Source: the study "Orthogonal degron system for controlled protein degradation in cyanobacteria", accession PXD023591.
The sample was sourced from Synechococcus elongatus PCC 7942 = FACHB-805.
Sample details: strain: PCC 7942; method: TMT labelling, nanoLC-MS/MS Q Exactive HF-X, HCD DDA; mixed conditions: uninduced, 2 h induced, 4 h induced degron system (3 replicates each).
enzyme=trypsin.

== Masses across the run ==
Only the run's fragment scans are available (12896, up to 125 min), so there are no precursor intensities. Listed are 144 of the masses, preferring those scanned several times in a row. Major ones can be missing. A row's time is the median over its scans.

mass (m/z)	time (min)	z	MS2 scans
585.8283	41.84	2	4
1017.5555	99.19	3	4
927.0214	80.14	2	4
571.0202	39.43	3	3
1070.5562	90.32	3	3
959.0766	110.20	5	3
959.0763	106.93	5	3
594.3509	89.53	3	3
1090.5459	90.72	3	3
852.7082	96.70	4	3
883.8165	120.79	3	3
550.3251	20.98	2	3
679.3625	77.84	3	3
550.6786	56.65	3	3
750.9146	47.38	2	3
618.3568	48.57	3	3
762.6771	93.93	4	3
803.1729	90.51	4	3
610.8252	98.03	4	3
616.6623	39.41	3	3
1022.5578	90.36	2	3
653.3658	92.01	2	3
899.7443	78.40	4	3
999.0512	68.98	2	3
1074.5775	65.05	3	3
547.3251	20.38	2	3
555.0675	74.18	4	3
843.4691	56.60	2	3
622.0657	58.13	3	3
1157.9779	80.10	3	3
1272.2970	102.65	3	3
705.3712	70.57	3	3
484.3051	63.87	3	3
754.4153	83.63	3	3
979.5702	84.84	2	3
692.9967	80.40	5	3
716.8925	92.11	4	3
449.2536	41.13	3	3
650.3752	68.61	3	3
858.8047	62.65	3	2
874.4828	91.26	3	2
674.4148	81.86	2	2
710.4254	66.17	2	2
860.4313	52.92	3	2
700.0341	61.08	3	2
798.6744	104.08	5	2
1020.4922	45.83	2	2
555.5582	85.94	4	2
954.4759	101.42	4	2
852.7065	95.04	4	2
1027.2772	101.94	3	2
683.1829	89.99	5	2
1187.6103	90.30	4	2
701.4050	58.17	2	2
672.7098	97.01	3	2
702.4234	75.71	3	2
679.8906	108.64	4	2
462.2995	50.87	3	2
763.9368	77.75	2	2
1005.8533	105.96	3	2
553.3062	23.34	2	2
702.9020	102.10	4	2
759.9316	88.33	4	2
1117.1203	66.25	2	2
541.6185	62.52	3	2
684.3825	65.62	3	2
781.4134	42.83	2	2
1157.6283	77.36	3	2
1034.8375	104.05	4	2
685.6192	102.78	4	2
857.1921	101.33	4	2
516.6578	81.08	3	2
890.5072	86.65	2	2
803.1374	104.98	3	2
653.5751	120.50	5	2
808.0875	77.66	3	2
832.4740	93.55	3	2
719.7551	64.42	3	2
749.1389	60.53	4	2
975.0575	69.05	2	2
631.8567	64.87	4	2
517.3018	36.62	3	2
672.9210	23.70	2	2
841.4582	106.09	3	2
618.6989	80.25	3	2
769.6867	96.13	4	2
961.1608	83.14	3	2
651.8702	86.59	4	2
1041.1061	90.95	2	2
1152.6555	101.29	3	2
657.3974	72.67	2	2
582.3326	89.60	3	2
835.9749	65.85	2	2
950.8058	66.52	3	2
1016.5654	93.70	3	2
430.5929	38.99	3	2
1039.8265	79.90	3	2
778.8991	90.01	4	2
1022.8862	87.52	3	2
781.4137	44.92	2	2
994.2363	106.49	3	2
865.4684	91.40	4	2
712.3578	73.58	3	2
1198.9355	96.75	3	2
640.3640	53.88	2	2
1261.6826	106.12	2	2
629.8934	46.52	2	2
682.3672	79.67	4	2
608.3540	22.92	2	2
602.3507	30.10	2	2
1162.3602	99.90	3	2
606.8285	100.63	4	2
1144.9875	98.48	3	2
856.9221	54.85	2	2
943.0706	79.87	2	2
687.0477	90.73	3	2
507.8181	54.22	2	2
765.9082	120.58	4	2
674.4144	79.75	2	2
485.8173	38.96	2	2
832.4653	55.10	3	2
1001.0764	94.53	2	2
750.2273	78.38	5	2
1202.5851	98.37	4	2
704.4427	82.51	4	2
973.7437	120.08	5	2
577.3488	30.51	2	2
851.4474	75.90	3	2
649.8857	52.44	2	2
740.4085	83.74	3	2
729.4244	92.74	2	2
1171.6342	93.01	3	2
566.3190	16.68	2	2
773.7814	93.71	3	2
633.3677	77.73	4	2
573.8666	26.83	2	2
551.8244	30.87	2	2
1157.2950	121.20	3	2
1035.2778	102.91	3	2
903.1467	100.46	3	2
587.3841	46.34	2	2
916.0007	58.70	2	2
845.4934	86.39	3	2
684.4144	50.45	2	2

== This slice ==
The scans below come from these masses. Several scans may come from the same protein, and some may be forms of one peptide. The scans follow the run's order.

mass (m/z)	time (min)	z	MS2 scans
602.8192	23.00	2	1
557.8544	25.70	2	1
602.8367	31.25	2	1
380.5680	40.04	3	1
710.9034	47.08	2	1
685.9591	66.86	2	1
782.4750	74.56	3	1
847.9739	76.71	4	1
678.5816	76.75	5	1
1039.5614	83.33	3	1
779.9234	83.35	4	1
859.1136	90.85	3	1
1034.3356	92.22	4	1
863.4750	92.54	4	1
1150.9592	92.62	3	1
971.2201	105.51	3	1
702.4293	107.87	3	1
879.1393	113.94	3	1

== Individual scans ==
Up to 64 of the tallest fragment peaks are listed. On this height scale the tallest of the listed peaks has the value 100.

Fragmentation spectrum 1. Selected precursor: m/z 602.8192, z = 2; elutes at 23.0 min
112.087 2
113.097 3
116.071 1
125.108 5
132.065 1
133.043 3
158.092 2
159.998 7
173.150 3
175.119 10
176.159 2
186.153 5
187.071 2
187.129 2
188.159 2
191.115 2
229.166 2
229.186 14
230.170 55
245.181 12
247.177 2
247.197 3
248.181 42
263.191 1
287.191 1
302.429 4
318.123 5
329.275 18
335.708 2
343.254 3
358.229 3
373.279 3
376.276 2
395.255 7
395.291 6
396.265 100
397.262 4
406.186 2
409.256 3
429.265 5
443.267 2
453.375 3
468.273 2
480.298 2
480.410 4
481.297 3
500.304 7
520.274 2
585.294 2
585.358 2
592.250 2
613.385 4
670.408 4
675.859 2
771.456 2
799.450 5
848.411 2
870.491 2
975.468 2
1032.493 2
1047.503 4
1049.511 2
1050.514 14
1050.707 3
Marked peaks: y(1)+ +R 175.12, y(3)+ +AC(cam) 406.19, y(5)+ +GE 592.25, b(1)+ +(tmt)-G 287.19, b(2)+ +A 358.23, b(3)+ +A 429.27, b(4)+ +A 500.30, b(5)+ +I 613.39, b(6)+ +G 670.41, b(7)+ +E 799.45, b(8)+ +A 870.49, y(1)-NH3+ 158.09, y(2)-NH3+ 318.12, a(7)+ 771.46, immonium R-NH3 112.09, immonium C(cam) 133.04, cleaved tag 230.17
Top candidate: (tmt)-GAAAIGEAC(cam)R (prob. 90%)

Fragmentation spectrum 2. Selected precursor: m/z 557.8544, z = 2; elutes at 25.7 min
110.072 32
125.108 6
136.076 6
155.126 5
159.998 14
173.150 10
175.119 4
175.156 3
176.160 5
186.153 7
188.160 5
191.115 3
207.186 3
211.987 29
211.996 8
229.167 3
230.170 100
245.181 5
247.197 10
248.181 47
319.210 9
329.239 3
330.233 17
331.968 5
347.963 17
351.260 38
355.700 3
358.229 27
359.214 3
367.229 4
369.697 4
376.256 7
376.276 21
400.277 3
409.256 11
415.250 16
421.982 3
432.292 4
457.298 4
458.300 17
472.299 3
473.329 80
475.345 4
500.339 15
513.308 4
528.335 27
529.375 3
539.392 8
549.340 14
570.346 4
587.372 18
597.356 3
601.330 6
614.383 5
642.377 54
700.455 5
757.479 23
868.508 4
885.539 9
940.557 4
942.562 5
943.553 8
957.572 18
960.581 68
Marked peaks: y(1)+ +K(tmt) 376.28, y(2)+ +P 473.33, b(2)+ +(tmt)-AG 358.23, a(2)+ 330.23, precursor-NH3++ 549.34, cleaved tag 230.17
Top candidate: (tmt)-AGAGRPK(tmt) (prob. 90%)

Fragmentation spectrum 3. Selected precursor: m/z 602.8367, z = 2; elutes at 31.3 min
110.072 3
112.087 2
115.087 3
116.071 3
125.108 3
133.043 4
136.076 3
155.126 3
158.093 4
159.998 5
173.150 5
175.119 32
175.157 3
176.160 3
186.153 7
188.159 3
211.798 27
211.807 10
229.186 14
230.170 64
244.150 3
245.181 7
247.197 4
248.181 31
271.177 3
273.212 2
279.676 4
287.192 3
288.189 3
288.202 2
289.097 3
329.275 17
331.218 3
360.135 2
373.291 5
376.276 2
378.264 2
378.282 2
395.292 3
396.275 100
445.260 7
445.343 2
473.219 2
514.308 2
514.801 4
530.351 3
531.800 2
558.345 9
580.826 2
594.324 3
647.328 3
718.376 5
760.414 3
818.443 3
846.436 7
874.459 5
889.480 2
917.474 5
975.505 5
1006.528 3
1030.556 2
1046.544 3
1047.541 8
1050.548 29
Marked peaks: y(1)+ +R 175.12, y(2)+ +I 288.20, y(4)++ +QA 244.15, y(5)+ +C(cam) 647.33, y(6)+ +L 760.41, y(7)+ +N 874.46, b(1)+ +(tmt)-T 331.22, b(2)+ +N 445.26, b(3)+ +L 558.35, b(4)+ +C(cam) 718.38, b(5)+ +Q 846.44, b(6)+ +A 917.47, b(7)+ +I 1030.56, y(1)-NH3+ 158.09, y(2)-NH3+ 271.18, a(3)+ 530.35, a(5)+ 818.44, a(6)+ 889.48, precursor-NH3++ 594.32, immonium R-NH3 112.09, immonium C(cam) 133.04, cleaved tag 230.17
Top candidate: (tmt)-TNLC(cam)QAIR (prob. 99%)

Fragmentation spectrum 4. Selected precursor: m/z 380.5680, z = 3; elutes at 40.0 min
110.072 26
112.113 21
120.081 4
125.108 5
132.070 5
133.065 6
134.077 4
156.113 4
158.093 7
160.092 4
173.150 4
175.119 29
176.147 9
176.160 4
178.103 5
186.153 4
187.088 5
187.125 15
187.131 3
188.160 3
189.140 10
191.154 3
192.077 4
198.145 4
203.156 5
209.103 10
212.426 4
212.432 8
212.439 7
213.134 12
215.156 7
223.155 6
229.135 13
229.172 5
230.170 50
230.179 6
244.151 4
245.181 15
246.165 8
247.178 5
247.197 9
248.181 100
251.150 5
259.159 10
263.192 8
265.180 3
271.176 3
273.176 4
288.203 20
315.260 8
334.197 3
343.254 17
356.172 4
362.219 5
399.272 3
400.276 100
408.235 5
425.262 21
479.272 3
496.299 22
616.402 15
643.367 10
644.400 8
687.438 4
Marked peaks: y(1)+ +R 175.12, y(2)+ +L 288.20, y(3)+ +H 425.26, y(3)++ 213.13, y(4)+ +A 496.30, y(5)+ +F 643.37, b(1)+ +(tmt)-I 343.25, b(2)+ +G 400.28, b(4)+ +PF 644.40, y(1)-NH3+ 158.09, y(2)-NH3+ 271.18, y(3)-NH3+ 408.24, y(4)-NH3+ 479.27, a(1)+ 315.26, a(4)+ 616.40, int FAH 356.17, immonium H 110.07, immonium F 120.08, cleaved tag 230.17
Top candidate: (tmt)-IGPFAHLR (prob. 99%)

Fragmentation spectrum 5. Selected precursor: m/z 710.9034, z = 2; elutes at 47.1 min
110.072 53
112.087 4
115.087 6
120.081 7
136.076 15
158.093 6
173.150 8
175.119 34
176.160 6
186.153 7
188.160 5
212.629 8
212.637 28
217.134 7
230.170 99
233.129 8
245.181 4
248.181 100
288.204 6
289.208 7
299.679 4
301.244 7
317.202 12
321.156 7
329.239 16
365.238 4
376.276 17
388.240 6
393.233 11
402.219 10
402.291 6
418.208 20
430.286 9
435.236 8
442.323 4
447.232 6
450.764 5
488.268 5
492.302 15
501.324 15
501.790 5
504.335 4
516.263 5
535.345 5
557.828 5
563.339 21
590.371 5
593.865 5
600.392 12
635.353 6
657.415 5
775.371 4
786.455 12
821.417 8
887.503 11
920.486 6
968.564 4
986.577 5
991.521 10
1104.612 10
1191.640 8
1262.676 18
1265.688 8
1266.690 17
Marked peaks: y(1)+ +R 175.12, y(3)+ +PY 435.24, y(5)+ +TV 635.35, y(7)+ +GE 821.42, y(8)+ +V 920.49, y(9)+ +A 991.52, y(10)+ +L 1104.61, b(1)+ +(tmt)-S 317.20, b(2)+ +L 430.29, b(3)+ +A 501.32, b(4)+ +V 600.39, b(5)+ +G 657.42, b(6)+ +E 786.46, b(7)+ +T 887.50, b(8)+ +V 986.58, y(1)-NH3+ 158.09, y(2)-NH3+ 321.16, y(3)-NH3+ 418.21, b(8)-H2O+ 968.56, a(1)+ 289.21, a(2)+ 402.29, immonium R-NH3 112.09, immonium Y 136.08, cleaved tag 230.17
Top candidate: (tmt)-SLAVGETVPYR (prob. 99%)

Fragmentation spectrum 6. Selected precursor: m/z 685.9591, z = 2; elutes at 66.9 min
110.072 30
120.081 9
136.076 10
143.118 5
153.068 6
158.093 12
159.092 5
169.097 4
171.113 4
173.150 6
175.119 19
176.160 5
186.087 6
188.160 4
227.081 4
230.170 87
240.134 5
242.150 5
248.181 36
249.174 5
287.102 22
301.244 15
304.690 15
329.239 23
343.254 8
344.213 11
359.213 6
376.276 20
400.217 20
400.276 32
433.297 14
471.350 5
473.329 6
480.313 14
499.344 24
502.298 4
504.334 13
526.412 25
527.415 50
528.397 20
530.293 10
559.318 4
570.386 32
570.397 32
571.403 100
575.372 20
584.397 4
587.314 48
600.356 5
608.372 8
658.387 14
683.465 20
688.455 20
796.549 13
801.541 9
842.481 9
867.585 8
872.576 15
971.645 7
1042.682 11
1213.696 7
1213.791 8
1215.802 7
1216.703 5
Marked peaks: y(1)+ +K(tmt) 376.28, y(2)+ +G 433.30, y(3)+ +A 504.33, y(4)+ +A 575.37, y(5)+ +L 688.46, y(6)+ +I 801.54, y(7)+ +A 872.58, y(8)+ +V 971.65, y(9)+ +A 1042.68, b(1)+ +(tmt)-V 329.24, b(2)+ +A 400.28, b(3)+ +V 499.34, b(4)+ +A 570.39, b(5)+ +I 683.47, b(6)+ +L 796.55, b(7)+ +A 867.59, a(1)+ 301.24, a(3)+ 471.35, int AVA 242.15, cleaved tag 230.17
Top candidate: (tmt)-VAVAILAAGK(tmt) (prob. 99%)

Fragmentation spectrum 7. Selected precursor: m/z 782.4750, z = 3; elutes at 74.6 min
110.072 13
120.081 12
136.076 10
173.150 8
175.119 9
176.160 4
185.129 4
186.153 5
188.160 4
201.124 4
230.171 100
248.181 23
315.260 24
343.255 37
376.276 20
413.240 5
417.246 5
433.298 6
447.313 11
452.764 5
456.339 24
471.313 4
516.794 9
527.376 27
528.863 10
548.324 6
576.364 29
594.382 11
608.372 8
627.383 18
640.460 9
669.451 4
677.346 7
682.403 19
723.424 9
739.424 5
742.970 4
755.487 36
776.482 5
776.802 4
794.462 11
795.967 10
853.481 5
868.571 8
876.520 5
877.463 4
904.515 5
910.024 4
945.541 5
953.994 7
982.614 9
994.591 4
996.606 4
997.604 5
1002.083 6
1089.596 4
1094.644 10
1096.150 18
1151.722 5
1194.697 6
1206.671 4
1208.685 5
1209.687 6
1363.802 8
Marked peaks: y(1)+ +K(tmt) 376.28, y(2)+ +A 447.31, y(3)+ +F 594.38, y(4)+ +E 723.42, y(5)+ +A 794.46, y(6)+ +K(tmt) 1151.72, y(6)++ 576.36, y(8)+ +PD 1363.80, y(8)++ 682.40, y(9)++ +N 739.42, y(10)++ +I 795.97, y(11)++ +D 853.48, y(12)++ +I 910.02, y(13)++ +A 945.54, y(14)++ +L 1002.08, b(1)+ +(tmt)-I 343.26, b(2)+ +L 456.34, b(3)+ +A 527.38, b(4)+ +I 640.46, b(5)+ +D 755.49, b(6)+ +I 868.57, b(7)+ +N 982.61, b(9)+ +PD 1194.70, b(10)++ +K(tmt) 776.48, b(12)++ +AE 876.52, a(1)+ 315.26, precursor-NH3+++ 776.80, int LA 185.13, int LAID 413.24, immonium F 120.08, cleaved tag 230.17
Top candidate: (tmt)-ILAIDINPDK(tmt)AEFAK(tmt) (prob. 99%)

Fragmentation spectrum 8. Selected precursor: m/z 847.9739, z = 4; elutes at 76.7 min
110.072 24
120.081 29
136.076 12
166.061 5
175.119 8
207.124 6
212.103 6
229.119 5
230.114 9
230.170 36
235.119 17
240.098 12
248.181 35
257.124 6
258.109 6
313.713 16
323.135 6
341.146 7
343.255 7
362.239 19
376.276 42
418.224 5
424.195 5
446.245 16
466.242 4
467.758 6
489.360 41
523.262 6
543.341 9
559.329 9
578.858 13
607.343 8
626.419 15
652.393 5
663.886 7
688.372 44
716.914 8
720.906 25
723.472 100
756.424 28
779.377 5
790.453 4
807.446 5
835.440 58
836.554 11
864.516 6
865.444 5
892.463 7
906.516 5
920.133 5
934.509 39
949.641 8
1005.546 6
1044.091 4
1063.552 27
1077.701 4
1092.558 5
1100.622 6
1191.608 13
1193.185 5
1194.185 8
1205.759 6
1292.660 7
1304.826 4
Marked peaks: y(1)+ +K(tmt) 376.28, y(2)+ +L 489.36, y(3)+ +H 626.42, y(3)++ 313.71, y(4)+ +P 723.47, y(4)++ 362.24, y(5)+ +L 836.55, y(6)+ +L 949.64, y(7)+ +Q 1077.70, y(8)+ +Q 1205.76, y(9)+ +V 1304.83, y(14)++ 864.52, b(2)+ +(tmt)-TD 446.25, b(3)+ +I 559.33, b(4)+ +E 688.37, b(5)+ +F 835.44, b(6)+ +V 934.51, b(7)+ +E 1063.55, b(8)+ +Q 1191.61, b(9)+ +T 1292.66, b(18)++ 1092.56, a(5)+ 807.45, a(6)+ 906.52, int PH-CO 207.12, int QT-H2O 212.10, int DI 229.12, int QT 230.11, int PH 235.12, int EQ-H2O 240.10, int QQ 257.12, int EQ 258.11, immonium H 110.07, immonium F 120.08, cleaved tag 230.17
Top candidate: (tmt)-TDIEFVEQTQQLGTGHAVQQLLPHLK(tmt) (prob. 99%)

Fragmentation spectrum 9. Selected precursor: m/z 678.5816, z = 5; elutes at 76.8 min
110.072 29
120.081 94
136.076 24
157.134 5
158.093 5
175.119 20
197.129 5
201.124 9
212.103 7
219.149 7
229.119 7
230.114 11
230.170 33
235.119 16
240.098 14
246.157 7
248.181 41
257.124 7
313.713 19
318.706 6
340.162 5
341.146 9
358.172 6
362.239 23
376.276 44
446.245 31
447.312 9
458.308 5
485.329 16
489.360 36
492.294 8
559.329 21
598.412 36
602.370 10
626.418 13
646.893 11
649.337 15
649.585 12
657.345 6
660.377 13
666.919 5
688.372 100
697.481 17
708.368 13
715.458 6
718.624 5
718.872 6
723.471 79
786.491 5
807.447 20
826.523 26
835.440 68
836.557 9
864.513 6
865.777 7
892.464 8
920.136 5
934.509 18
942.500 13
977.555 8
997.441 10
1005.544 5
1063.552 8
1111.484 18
Same neutral mass as scan 8, in a different charge state and at about the same time. The peaks in common include scan 8's y(1)+, y(2)+, y(3)+, y(3)++, y(4)+, y(4)++, y(5)+ and y(14)++.
Marked peaks: y(1)+ +K(tmt) 376.28, y(2)+ +L 489.36, y(3)+ +H 626.42, y(3)++ 313.71, y(4)+ +P 723.47, y(4)++ 362.24, y(5)+ +L 836.56, y(14)++ 864.51, b(2)+ +(tmt)-TD 446.25, b(3)+ +I 559.33, b(4)+ +E 688.37, b(5)+ +F 835.44, b(6)+ +V 934.51, b(7)+ +E 1063.55, a(4)+ 660.38, a(5)+ 807.45, int DI-CO 201.12, int QT-H2O 212.10, int DI 229.12, int QT 230.11, int PH 235.12, int QQ 257.12, int QTQ-H2O 340.16, int QTQ 358.17, immonium H 110.07, immonium F 120.08, cleaved tag 230.17
Top candidate: (tmt)-TDIEFVEQTQQLGTGHAVQQLLPHLK(tmt) (prob. 90%)
Likely also present: (tmt)-VGVLVEVNC(cam)ETDFVAR (3+), giving y(1)+ 175.12, y(2)+ 246.16, b(3)+ 485.33, y(4)+ 492.29, b(4)+ 598.41, b(5)+ 697.48, y(6)+ 708.37, b(6)+ 826.52, y(8)+ 997.44, y(9)+ 1111.48

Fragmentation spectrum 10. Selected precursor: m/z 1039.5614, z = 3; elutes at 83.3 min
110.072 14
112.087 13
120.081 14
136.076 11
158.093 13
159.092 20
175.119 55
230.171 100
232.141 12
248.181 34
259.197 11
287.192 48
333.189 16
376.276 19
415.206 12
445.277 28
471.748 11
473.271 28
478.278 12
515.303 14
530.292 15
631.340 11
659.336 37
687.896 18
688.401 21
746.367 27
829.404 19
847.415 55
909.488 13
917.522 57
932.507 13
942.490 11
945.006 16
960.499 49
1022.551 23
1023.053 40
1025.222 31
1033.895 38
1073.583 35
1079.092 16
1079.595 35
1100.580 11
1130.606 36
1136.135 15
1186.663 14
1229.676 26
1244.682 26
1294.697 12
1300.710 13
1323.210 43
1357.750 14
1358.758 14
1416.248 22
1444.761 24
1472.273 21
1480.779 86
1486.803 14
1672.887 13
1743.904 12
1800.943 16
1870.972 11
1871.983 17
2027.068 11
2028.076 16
Marked peaks: y(1)+ +R 175.12, y(2)+ +G 232.14, y(3)+ +T 333.19, y(8)+ 917.52, y(12)++ 687.90, y(20)++ 1022.55, y(21)++ +I 1079.09, b(1)+ +(tmt)-G 287.19, b(2)+ +W 473.27, b(3)+ +G 530.29, b(4)+ +E 659.34, b(5)+ +S 746.37, b(6)+ +T 847.42, b(7)+ +I 960.50, b(8)+ +I 1073.58, b(9)+ +G 1130.61, b(10)+ +V 1229.68, b(11)+ +A 1300.71, b(20)++ 1100.58, y(1)-NH3+ 158.09, y(11)-NH3+ 1244.68, y(13)-NH3+ 1486.80, y(18)-NH3+ 1870.97, b(6)-H2O+ 829.40, b(7)-H2O+ 942.49, a(1)+ 259.20, a(2)+ 445.28, a(4)+ 631.34, a(7)+ 932.51, precursor-NH3+++ 1033.90, immonium R-NH3 112.09, immonium F 120.08, immonium W 159.09, cleaved tag 230.17, y(12)++ M+1 688.40, y(20)++ M+1 1023.05, y(21)++ M+1 1079.60, y(18)-NH3+ M+1 1871.98
Top candidate: (tmt)-GWGESTIIGVAGAGQEISTRPFQLVTGR (prob. 99%)

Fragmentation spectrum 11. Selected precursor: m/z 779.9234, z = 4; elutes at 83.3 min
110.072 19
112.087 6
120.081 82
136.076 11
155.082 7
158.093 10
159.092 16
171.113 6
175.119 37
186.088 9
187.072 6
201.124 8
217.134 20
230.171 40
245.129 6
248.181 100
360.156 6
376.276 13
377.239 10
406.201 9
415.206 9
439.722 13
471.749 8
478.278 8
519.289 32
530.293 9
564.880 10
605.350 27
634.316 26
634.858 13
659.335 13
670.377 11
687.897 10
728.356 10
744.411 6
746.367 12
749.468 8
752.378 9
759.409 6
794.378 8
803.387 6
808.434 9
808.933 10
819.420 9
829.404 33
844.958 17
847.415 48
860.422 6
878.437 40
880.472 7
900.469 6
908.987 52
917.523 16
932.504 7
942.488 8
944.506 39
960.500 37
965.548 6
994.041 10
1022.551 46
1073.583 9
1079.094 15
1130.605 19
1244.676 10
The same neutral mass as scan 10, at another charge and at about the same time. Recurring here: scan 10's b(7)+, b(8)+, b(9)+, y(1)+, y(8)+, y(12)++, y(20)++ and y(21)++.
Marked peaks: y(1)+ +R 175.12, y(8)+ 917.52, y(12)++ 687.90, y(15)++ +GQE 844.96, y(16)++ +A 880.47, y(17)++ +G 908.99, y(18)++ +A 944.51, y(19)++ +V 994.04, y(20)++ +G 1022.55, y(21)++ +I 1079.09, b(3)+ +(tmt)-GWG 530.29, b(4)+ +E 659.34, b(5)+ +S 746.37, b(6)+ +T 847.42, b(7)+ +I 960.50, b(8)+ +I 1073.58, b(9)+ +G 1130.61, y(1)-NH3+ 158.09, y(11)-NH3+ 1244.68, y(17)-NH3++ 900.47, b(5)-H2O+ 728.36, b(6)-H2O+ 829.40, b(7)-H2O+ 942.49, a(6)+ 819.42, a(7)+ 932.50, int IG 171.11, int GQ 186.09, int GE 187.07, int IS 201.12, int PF-CO 217.13, int PF 245.13, immonium R-NH3 112.09, immonium F 120.08, immonium W 159.09, cleaved tag 230.17
Top candidate: (tmt)-GWGESTIIGVAGAGQEISTRPFQLVTGR (prob. 99%)

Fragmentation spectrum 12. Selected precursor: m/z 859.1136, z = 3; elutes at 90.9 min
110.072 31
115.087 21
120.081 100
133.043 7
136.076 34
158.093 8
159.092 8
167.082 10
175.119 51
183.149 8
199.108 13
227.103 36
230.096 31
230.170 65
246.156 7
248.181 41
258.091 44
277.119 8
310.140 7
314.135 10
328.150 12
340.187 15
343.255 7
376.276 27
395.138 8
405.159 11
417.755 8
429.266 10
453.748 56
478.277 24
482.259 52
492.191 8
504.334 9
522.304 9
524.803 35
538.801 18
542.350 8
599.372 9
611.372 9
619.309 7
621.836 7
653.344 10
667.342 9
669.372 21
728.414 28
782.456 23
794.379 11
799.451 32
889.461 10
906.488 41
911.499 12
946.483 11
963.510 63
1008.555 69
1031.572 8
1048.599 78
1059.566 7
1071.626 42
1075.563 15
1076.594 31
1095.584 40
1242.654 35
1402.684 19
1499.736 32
Marked peaks: y(1)+ +R 175.12, y(4)+ +AYL 522.30, y(5)+ +F 669.37, y(6)+ +I 782.46, y(7)+ +E 911.50, y(8)+ +P 1008.56, y(9)+ +S 1095.58, y(10)+ +F 1242.65, y(11)+ +C(cam) 1402.68, y(12)+ +P 1499.74, b(5)+ 906.49, b(5)++ 453.75, b(6)+ +G 963.51, b(6)++ 482.26, b(7)+ +I 1076.59, b(7)++ 538.80, b(9)++ +PC(cam) 667.34, y(1)-NH3+ 158.09, b(3)-NH3+ 611.37, b(5)-NH3+ 889.46, b(6)-NH3+ 946.48, b(7)-NH3+ 1059.57, a(7)+ 1048.60, int PE-CO 199.11, int PE 227.10, int PC(cam)-CO 230.10, int PC(cam) 258.09, int SPE 314.14, int PEI 340.19, int C(cam)FS 395.14, int PC(cam)F 405.16, int PC(cam)FS 492.19, immonium F 120.08, immonium C(cam) 133.04, immonium Y 136.08, cleaved tag 230.17
Top candidate: (tmt)-RLEYDGIPC(cam)FSPEIFAYLR (prob. 99%)
Likely also present: (tmt)-AQLGEAFEFDTETLNSDGVFR (3+), giving b(2)+ 429.27, y(4)+ 478.28, b(3)+ 542.35, b(4)+ 599.37, b(5)+ 728.41, y(7)+ 794.38, b(6)+ 799.45, b(8)+ 1075.56

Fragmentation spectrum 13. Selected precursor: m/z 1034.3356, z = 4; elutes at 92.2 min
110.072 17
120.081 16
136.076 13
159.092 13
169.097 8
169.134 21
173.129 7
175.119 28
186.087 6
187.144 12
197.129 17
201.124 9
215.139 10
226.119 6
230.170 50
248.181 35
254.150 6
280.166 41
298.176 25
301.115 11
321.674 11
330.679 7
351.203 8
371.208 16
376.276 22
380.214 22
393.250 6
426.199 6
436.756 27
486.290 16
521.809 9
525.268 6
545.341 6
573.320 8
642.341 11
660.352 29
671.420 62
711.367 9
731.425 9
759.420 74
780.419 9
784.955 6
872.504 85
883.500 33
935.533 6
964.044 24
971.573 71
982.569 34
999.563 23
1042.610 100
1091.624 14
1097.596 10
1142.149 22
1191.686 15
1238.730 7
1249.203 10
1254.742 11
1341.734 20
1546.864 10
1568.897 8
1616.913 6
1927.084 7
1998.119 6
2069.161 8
Marked peaks: y(1)+ +R 175.12, y(7)+ 671.42, y(9)+ +PD 883.50, y(10)+ +V 982.57, y(11)+ +D 1097.60, y(13)+ +NK(tmt) 1568.90, y(13)++ 784.96, y(16)++ +STI 935.53, y(17)+ +G 1927.08, y(17)++ 964.04, y(18)+ +A 1998.12, y(18)++ 999.56, y(19)+ +A 2069.16, y(20)++ +I 1091.62, y(21)++ +T 1142.15, y(22)++ +V 1191.69, y(23)++ +D 1249.20, y(25)++ +GQ 1341.73, y(29)++ 1546.86, b(4)+ 573.32, b(5)+ +S 660.35, b(6)+ +V 759.42, b(7)+ +L 872.50, b(8)+ +V 971.57, b(9)+ +A 1042.61, b(11)+ +PV 1238.73, b(5)-H2O+ 642.34, a(6)+ 731.43, int AP 169.10, int PV-CO 169.13, int VT-CO 173.13, int AN 186.09, int TI-CO 187.14, int PV 197.13, int VT 201.12, int TI 215.14, int PVT-H2O 280.17, int PVT 298.18, int GQD 301.12, int PDGALA 525.27, cleaved tag 230.17
Top candidate: (tmt)-TGANSVLVAPVTIGQDVTIAAGSTINK(tmt)DVPDGALAIAR (prob. 99%)

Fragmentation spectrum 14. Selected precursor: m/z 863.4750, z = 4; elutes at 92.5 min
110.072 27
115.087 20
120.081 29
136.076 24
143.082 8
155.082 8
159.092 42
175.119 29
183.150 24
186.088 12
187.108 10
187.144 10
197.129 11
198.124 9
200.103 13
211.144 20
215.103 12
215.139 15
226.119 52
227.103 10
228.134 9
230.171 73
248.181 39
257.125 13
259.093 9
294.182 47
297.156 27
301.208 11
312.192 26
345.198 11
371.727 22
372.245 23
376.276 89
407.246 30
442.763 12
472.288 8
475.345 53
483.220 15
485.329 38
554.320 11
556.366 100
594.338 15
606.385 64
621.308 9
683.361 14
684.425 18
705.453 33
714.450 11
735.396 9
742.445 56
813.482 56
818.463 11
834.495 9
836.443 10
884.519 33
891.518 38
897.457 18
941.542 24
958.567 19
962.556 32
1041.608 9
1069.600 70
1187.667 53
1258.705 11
Marked peaks: y(1)+ +K(tmt) 376.28, y(2)+ +V 475.35, y(3)+ +M 606.39, y(4)+ +V 705.45, y(5)+ +E 834.50, y(6)+ +G 891.52, y(7)+ +A 962.56, y(9)+ +PQ 1187.67, y(9)++ 594.34, y(10)+ +A 1258.71, b(1)+ +(tmt)-A 301.21, b(2)+ +A 372.25, b(3)+ +I 485.33, b(4)+ +A 556.37, b(5)+ +W 742.45, b(6)+ +A 813.48, b(7)+ +A 884.52, b(8)+ +G 941.54, b(9)+ +Q 1069.60, a(5)+ 714.45, a(9)+ 1041.61, int AA-CO 115.09, int AA 143.08, int PL-CO 183.15, int GQ 186.09, int VD-CO 187.11, int LT-CO 187.14, int LT-H2O 197.13, int QP-CO 198.12, int QA 200.10, int PL 211.14, int VD 215.10, int LT 215.14, int QP 226.12, int VQ 228.13, int AGQ 257.13, int EE 259.09, int PLT-H2O 294.18, int QAP 297.16, int PLT 312.19, int PQAGE 483.22, int PLTIE 554.32, int PLTIEE 683.36, immonium W 159.09, cleaved tag 230.17
Top candidate: (tmt)-AAIAWAAGQPLTIEEVDVQAPQAGEVMVK(tmt) (prob. 99%)

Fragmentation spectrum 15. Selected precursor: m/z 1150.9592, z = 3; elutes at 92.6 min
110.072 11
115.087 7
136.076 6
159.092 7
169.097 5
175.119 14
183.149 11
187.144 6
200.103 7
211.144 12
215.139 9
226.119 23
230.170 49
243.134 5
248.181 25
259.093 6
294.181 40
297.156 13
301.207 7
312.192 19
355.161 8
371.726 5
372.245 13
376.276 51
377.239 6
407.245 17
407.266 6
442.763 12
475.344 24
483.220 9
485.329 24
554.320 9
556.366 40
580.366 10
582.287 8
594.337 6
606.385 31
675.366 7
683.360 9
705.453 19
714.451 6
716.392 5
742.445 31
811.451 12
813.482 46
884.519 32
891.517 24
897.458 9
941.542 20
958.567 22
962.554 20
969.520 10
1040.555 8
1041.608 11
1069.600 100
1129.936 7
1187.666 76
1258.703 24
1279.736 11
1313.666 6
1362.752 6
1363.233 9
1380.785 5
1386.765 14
The same neutral mass as scan 14, in a different charge state and at about the same time. The peaks in common include that scan's y(2)+, y(3)+, y(4)+, y(6)+, y(7)+, y(9)+, y(9)++ and y(10)+.
Marked peaks: y(1)+ +K(tmt) 376.28, y(2)+ +V 475.34, y(3)+ +M 606.39, y(4)+ +V 705.45, y(6)+ +GE 891.52, y(7)+ +A 962.55, y(9)+ +PQ 1187.67, y(9)++ 594.34, y(10)+ +A 1258.70, y(11)+ +Q 1386.77, b(1)+ +(tmt)-A 301.21, b(2)+ +A 372.25, b(3)+ +I 485.33, b(4)+ +A 556.37, b(5)+ +W 742.45, b(6)+ +A 813.48, b(7)+ +A 884.52, b(8)+ +G 941.54, b(9)+ +Q 1069.60, b(11)+ +PL 1279.74, b(12)+ +T 1380.79, a(5)+ 714.45, a(9)+ 1041.61, int AP 169.10, int PL-CO 183.15, int LT-CO 187.14, int QA 200.10, int PL 211.14, int LT 215.14, int QP 226.12, int IE 243.13, int EE 259.09, int PLT-H2O 294.18, int QAP 297.16, int PLT 312.19, int PQAGE 483.22, int PLTIE 554.32, int PQAGEV 582.29, int PLTIEE 683.36, immonium W 159.09, cleaved tag 230.17
Top candidate: (tmt)-AAIAWAAGQPLTIEEVDVQAPQAGEVMVK(tmt) (prob. 99%)

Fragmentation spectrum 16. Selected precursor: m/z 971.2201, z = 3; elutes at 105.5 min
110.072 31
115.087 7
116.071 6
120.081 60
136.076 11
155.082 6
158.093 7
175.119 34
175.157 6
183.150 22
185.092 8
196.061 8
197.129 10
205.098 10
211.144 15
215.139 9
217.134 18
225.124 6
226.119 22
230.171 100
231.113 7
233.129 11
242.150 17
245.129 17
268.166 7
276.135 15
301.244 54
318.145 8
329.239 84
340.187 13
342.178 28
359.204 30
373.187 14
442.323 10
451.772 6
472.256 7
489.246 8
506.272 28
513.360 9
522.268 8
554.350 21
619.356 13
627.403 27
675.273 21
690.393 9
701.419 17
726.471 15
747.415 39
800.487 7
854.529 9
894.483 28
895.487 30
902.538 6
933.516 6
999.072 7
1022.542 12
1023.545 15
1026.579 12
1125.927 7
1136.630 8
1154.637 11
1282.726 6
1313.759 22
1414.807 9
Marked peaks: y(1)+ +R 175.12, y(4)+ +SPY 522.27, y(8)+ 933.52, y(12)+ 1313.76, y(13)+ +T 1414.81, b(1)+ +(tmt)-V 329.24, b(2)+ +I 442.32, b(3)+ +A 513.36, b(4)+ +N 627.40, b(5)+ +V 726.47, b(6)+ +Q 854.53, b(8)+ +GD 1026.58, b(9)+ +Q 1154.64, y(1)-NH3+ 158.09, y(6)-NH3++ 359.20, b(9)-H2O+ 1136.63, a(1)+ 301.24, int PGL 268.17, int NVQ 342.18, int QPF 373.19, int QPFV 472.26, immonium F 120.08, immonium Y 136.08, cleaved tag 230.17
Top candidate: (tmt)-VIANVQGDQPFVTPGLLQALVSPYR (prob. 99%)
Likely also present: (tmt)-VPQFVTLFGEYK(tmt)QPLLDQHPYGAGNDPLEIQFGAIFPSR (5+), giving y(4)+ 506.27, b(3)+ 554.35, y(5)+ 619.36, y(6)+ 690.39, b(4)+ 701.42, y(7)+ 747.42, b(5)+ 800.49, y(8)+ 894.48, y(9)+ 1022.54

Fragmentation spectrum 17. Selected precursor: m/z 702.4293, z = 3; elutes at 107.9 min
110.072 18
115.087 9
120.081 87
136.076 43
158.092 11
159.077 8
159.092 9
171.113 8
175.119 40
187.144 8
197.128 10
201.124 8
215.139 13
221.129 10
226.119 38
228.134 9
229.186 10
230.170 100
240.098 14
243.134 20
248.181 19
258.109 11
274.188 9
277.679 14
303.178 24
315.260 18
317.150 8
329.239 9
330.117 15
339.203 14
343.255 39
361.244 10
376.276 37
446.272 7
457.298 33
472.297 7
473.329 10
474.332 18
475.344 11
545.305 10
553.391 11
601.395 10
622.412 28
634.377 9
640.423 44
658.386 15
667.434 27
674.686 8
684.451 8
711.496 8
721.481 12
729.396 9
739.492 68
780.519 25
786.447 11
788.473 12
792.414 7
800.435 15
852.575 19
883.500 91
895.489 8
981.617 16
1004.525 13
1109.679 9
Marked peaks: y(1)+ +R 175.12, y(2)+ +Q 303.18, y(4)+ +LE 545.31, y(5)+ +I 658.39, y(6)+ +Q 786.45, y(7)+ +P 883.50, b(1)+ +(tmt)-L 343.26, b(3)+ +PL 553.39, b(4)+ +S 640.42, b(5)+ +V 739.49, b(6)+ +I 852.58, b(7)+ +E 981.62, b(8)+ +Q 1109.68, y(1)-NH3+ 158.09, b(4)-H2O+ 622.41, b(5)-H2O+ 721.48, a(1)+ 315.26, a(5)+ 711.50, int QIP 339.20, cleaved tag 230.17
Top candidate: (tmt)-LPLSVIEQIPQILEQR (prob. 90%)

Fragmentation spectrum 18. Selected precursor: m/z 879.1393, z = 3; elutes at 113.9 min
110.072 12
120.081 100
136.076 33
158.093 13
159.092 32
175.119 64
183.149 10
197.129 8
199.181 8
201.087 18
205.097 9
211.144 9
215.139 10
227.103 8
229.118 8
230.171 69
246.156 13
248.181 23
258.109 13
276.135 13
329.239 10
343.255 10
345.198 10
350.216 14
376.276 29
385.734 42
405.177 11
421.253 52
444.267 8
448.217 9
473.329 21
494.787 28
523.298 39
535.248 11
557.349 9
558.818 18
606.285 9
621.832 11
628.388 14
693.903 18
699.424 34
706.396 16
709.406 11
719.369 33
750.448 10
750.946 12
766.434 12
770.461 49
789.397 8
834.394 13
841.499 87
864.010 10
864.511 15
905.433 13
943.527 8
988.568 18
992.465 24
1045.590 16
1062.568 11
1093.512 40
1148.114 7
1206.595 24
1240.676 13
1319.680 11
Marked peaks: y(1)+ +R 175.12, y(4)+ +GTD 448.22, y(5)+ +S 535.25, y(6)+ +A 606.29, y(7)+ +L 719.37, y(8)+ +D 834.39, y(9)+ +A 905.43, y(10)+ +S 992.47, y(11)+ +T 1093.51, y(12)+ +L 1206.60, y(13)+ +I 1319.68, b(1)+ +(tmt)-V 329.24, b(3)+ +VE 557.35, b(4)+ +A 628.39, b(5)+ +A 699.42, b(6)+ +A 770.46, b(7)+ +A 841.50, b(8)+ +F 988.57, b(9)+ +G 1045.59, y(1)-NH3+ 158.09, int LT-H2O 197.13, int EA 201.09, int FG 205.10, int LT 215.14, int VE 229.12, int GAE 258.11, int AFG 276.14, int FGAE 405.18, immonium F 120.08, cleaved tag 230.17
Top candidate: (tmt)-VVEAAAAFGAEAILTSADLASGTDR (prob. 90%)

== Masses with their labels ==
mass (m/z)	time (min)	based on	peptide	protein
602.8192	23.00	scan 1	(tmt)-GAAAIGEAC(cam)R	glmU
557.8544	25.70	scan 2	(tmt)-AGAGRPK(tmt)	UmuD protein. Serine peptidase. MEROPS family S24 (Q31MZ0)
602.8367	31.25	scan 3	(tmt)-TNLC(cam)QAIR	S-(hydroxymethyl)glutathione dehydrogenase (Q31R28)
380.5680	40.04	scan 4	(tmt)-IGPFAHLR	glmU
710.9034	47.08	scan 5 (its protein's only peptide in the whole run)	(tmt)-SLAVGETVPYR	Diheme cytochrome c (Q31L00) (rests on one peptide)
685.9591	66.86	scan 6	(tmt)-VAVAILAAGK(tmt)	glmU
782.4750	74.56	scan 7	(tmt)-ILAIDINPDK(tmt)AEFAK(tmt)	S-(hydroxymethyl)glutathione dehydrogenase (Q31R28)
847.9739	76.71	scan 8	(tmt)-TDIEFVEQTQQLGTGHAVQQLLPHLK(tmt)	glmU
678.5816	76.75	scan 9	(tmt)-TDIEFVEQTQQLGTGHAVQQLLPHLK(tmt)	glmU
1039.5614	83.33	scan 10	(tmt)-GWGESTIIGVAGAGQEISTRPFQLVTGR	S-(hydroxymethyl)glutathione dehydrogenase (Q31R28)
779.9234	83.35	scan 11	(tmt)-GWGESTIIGVAGAGQEISTRPFQLVTGR	S-(hydroxymethyl)glutathione dehydrogenase (Q31R28)
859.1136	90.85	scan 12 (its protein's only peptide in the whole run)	(tmt)-RLEYDGIPC(cam)FSPEIFAYLR	prfC (rests on one peptide)
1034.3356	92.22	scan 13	(tmt)-TGANSVLVAPVTIGQDVTIAAGSTINK(tmt)DVPDGALAIAR	glmU
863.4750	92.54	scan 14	(tmt)-AAIAWAAGQPLTIEEVDVQAPQAGEVMVK(tmt)	S-(hydroxymethyl)glutathione dehydrogenase (Q31R28)
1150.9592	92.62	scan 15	(tmt)-AAIAWAAGQPLTIEEVDVQAPQAGEVMVK(tmt)	S-(hydroxymethyl)glutathione dehydrogenase (Q31R28)
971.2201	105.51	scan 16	(tmt)-VIANVQGDQPFVTPGLLQALVSPYR	kdsB
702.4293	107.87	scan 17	(tmt)-LPLSVIEQIPQILEQR	UmuD protein. Serine peptidase. MEROPS family S24 (Q31MZ0)
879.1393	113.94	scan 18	(tmt)-VVEAAAAFGAEAILTSADLASGTDR	kdsB

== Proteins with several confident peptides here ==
- Scans 1, 4, 6, 8, 9 and 13: 5 peptides of Bifunctional protein GlmU (glmU, Q31RJ9). These scans cover residues 2-11, 66-91, 322-339 and 399-436 of its 452 residues.
- Scans 2 and 17: 2 peptides of UmuD protein. Serine peptidase. MEROPS family S24 (Synpcc7942_1549, Q31MZ0). These scans cover residues 7-13 and 27-42 of its 186 residues.
- Scans 3, 7, 10, 11, 14 and 15: 4 peptides of S-(hydroxymethyl)glutathione dehydrogenase (Synpcc7942_0459, Q31R28). These scans cover residues 5-33, 103-110, 214-228 and 280-307 of its 369 residues.
- Scans 16 and 18: 2 peptides of 3-deoxy-manno-octulosonate cytidylyltransferase (kdsB, Q31KU9). These scans cover residues 56-80 and 93-117 of its 244 residues.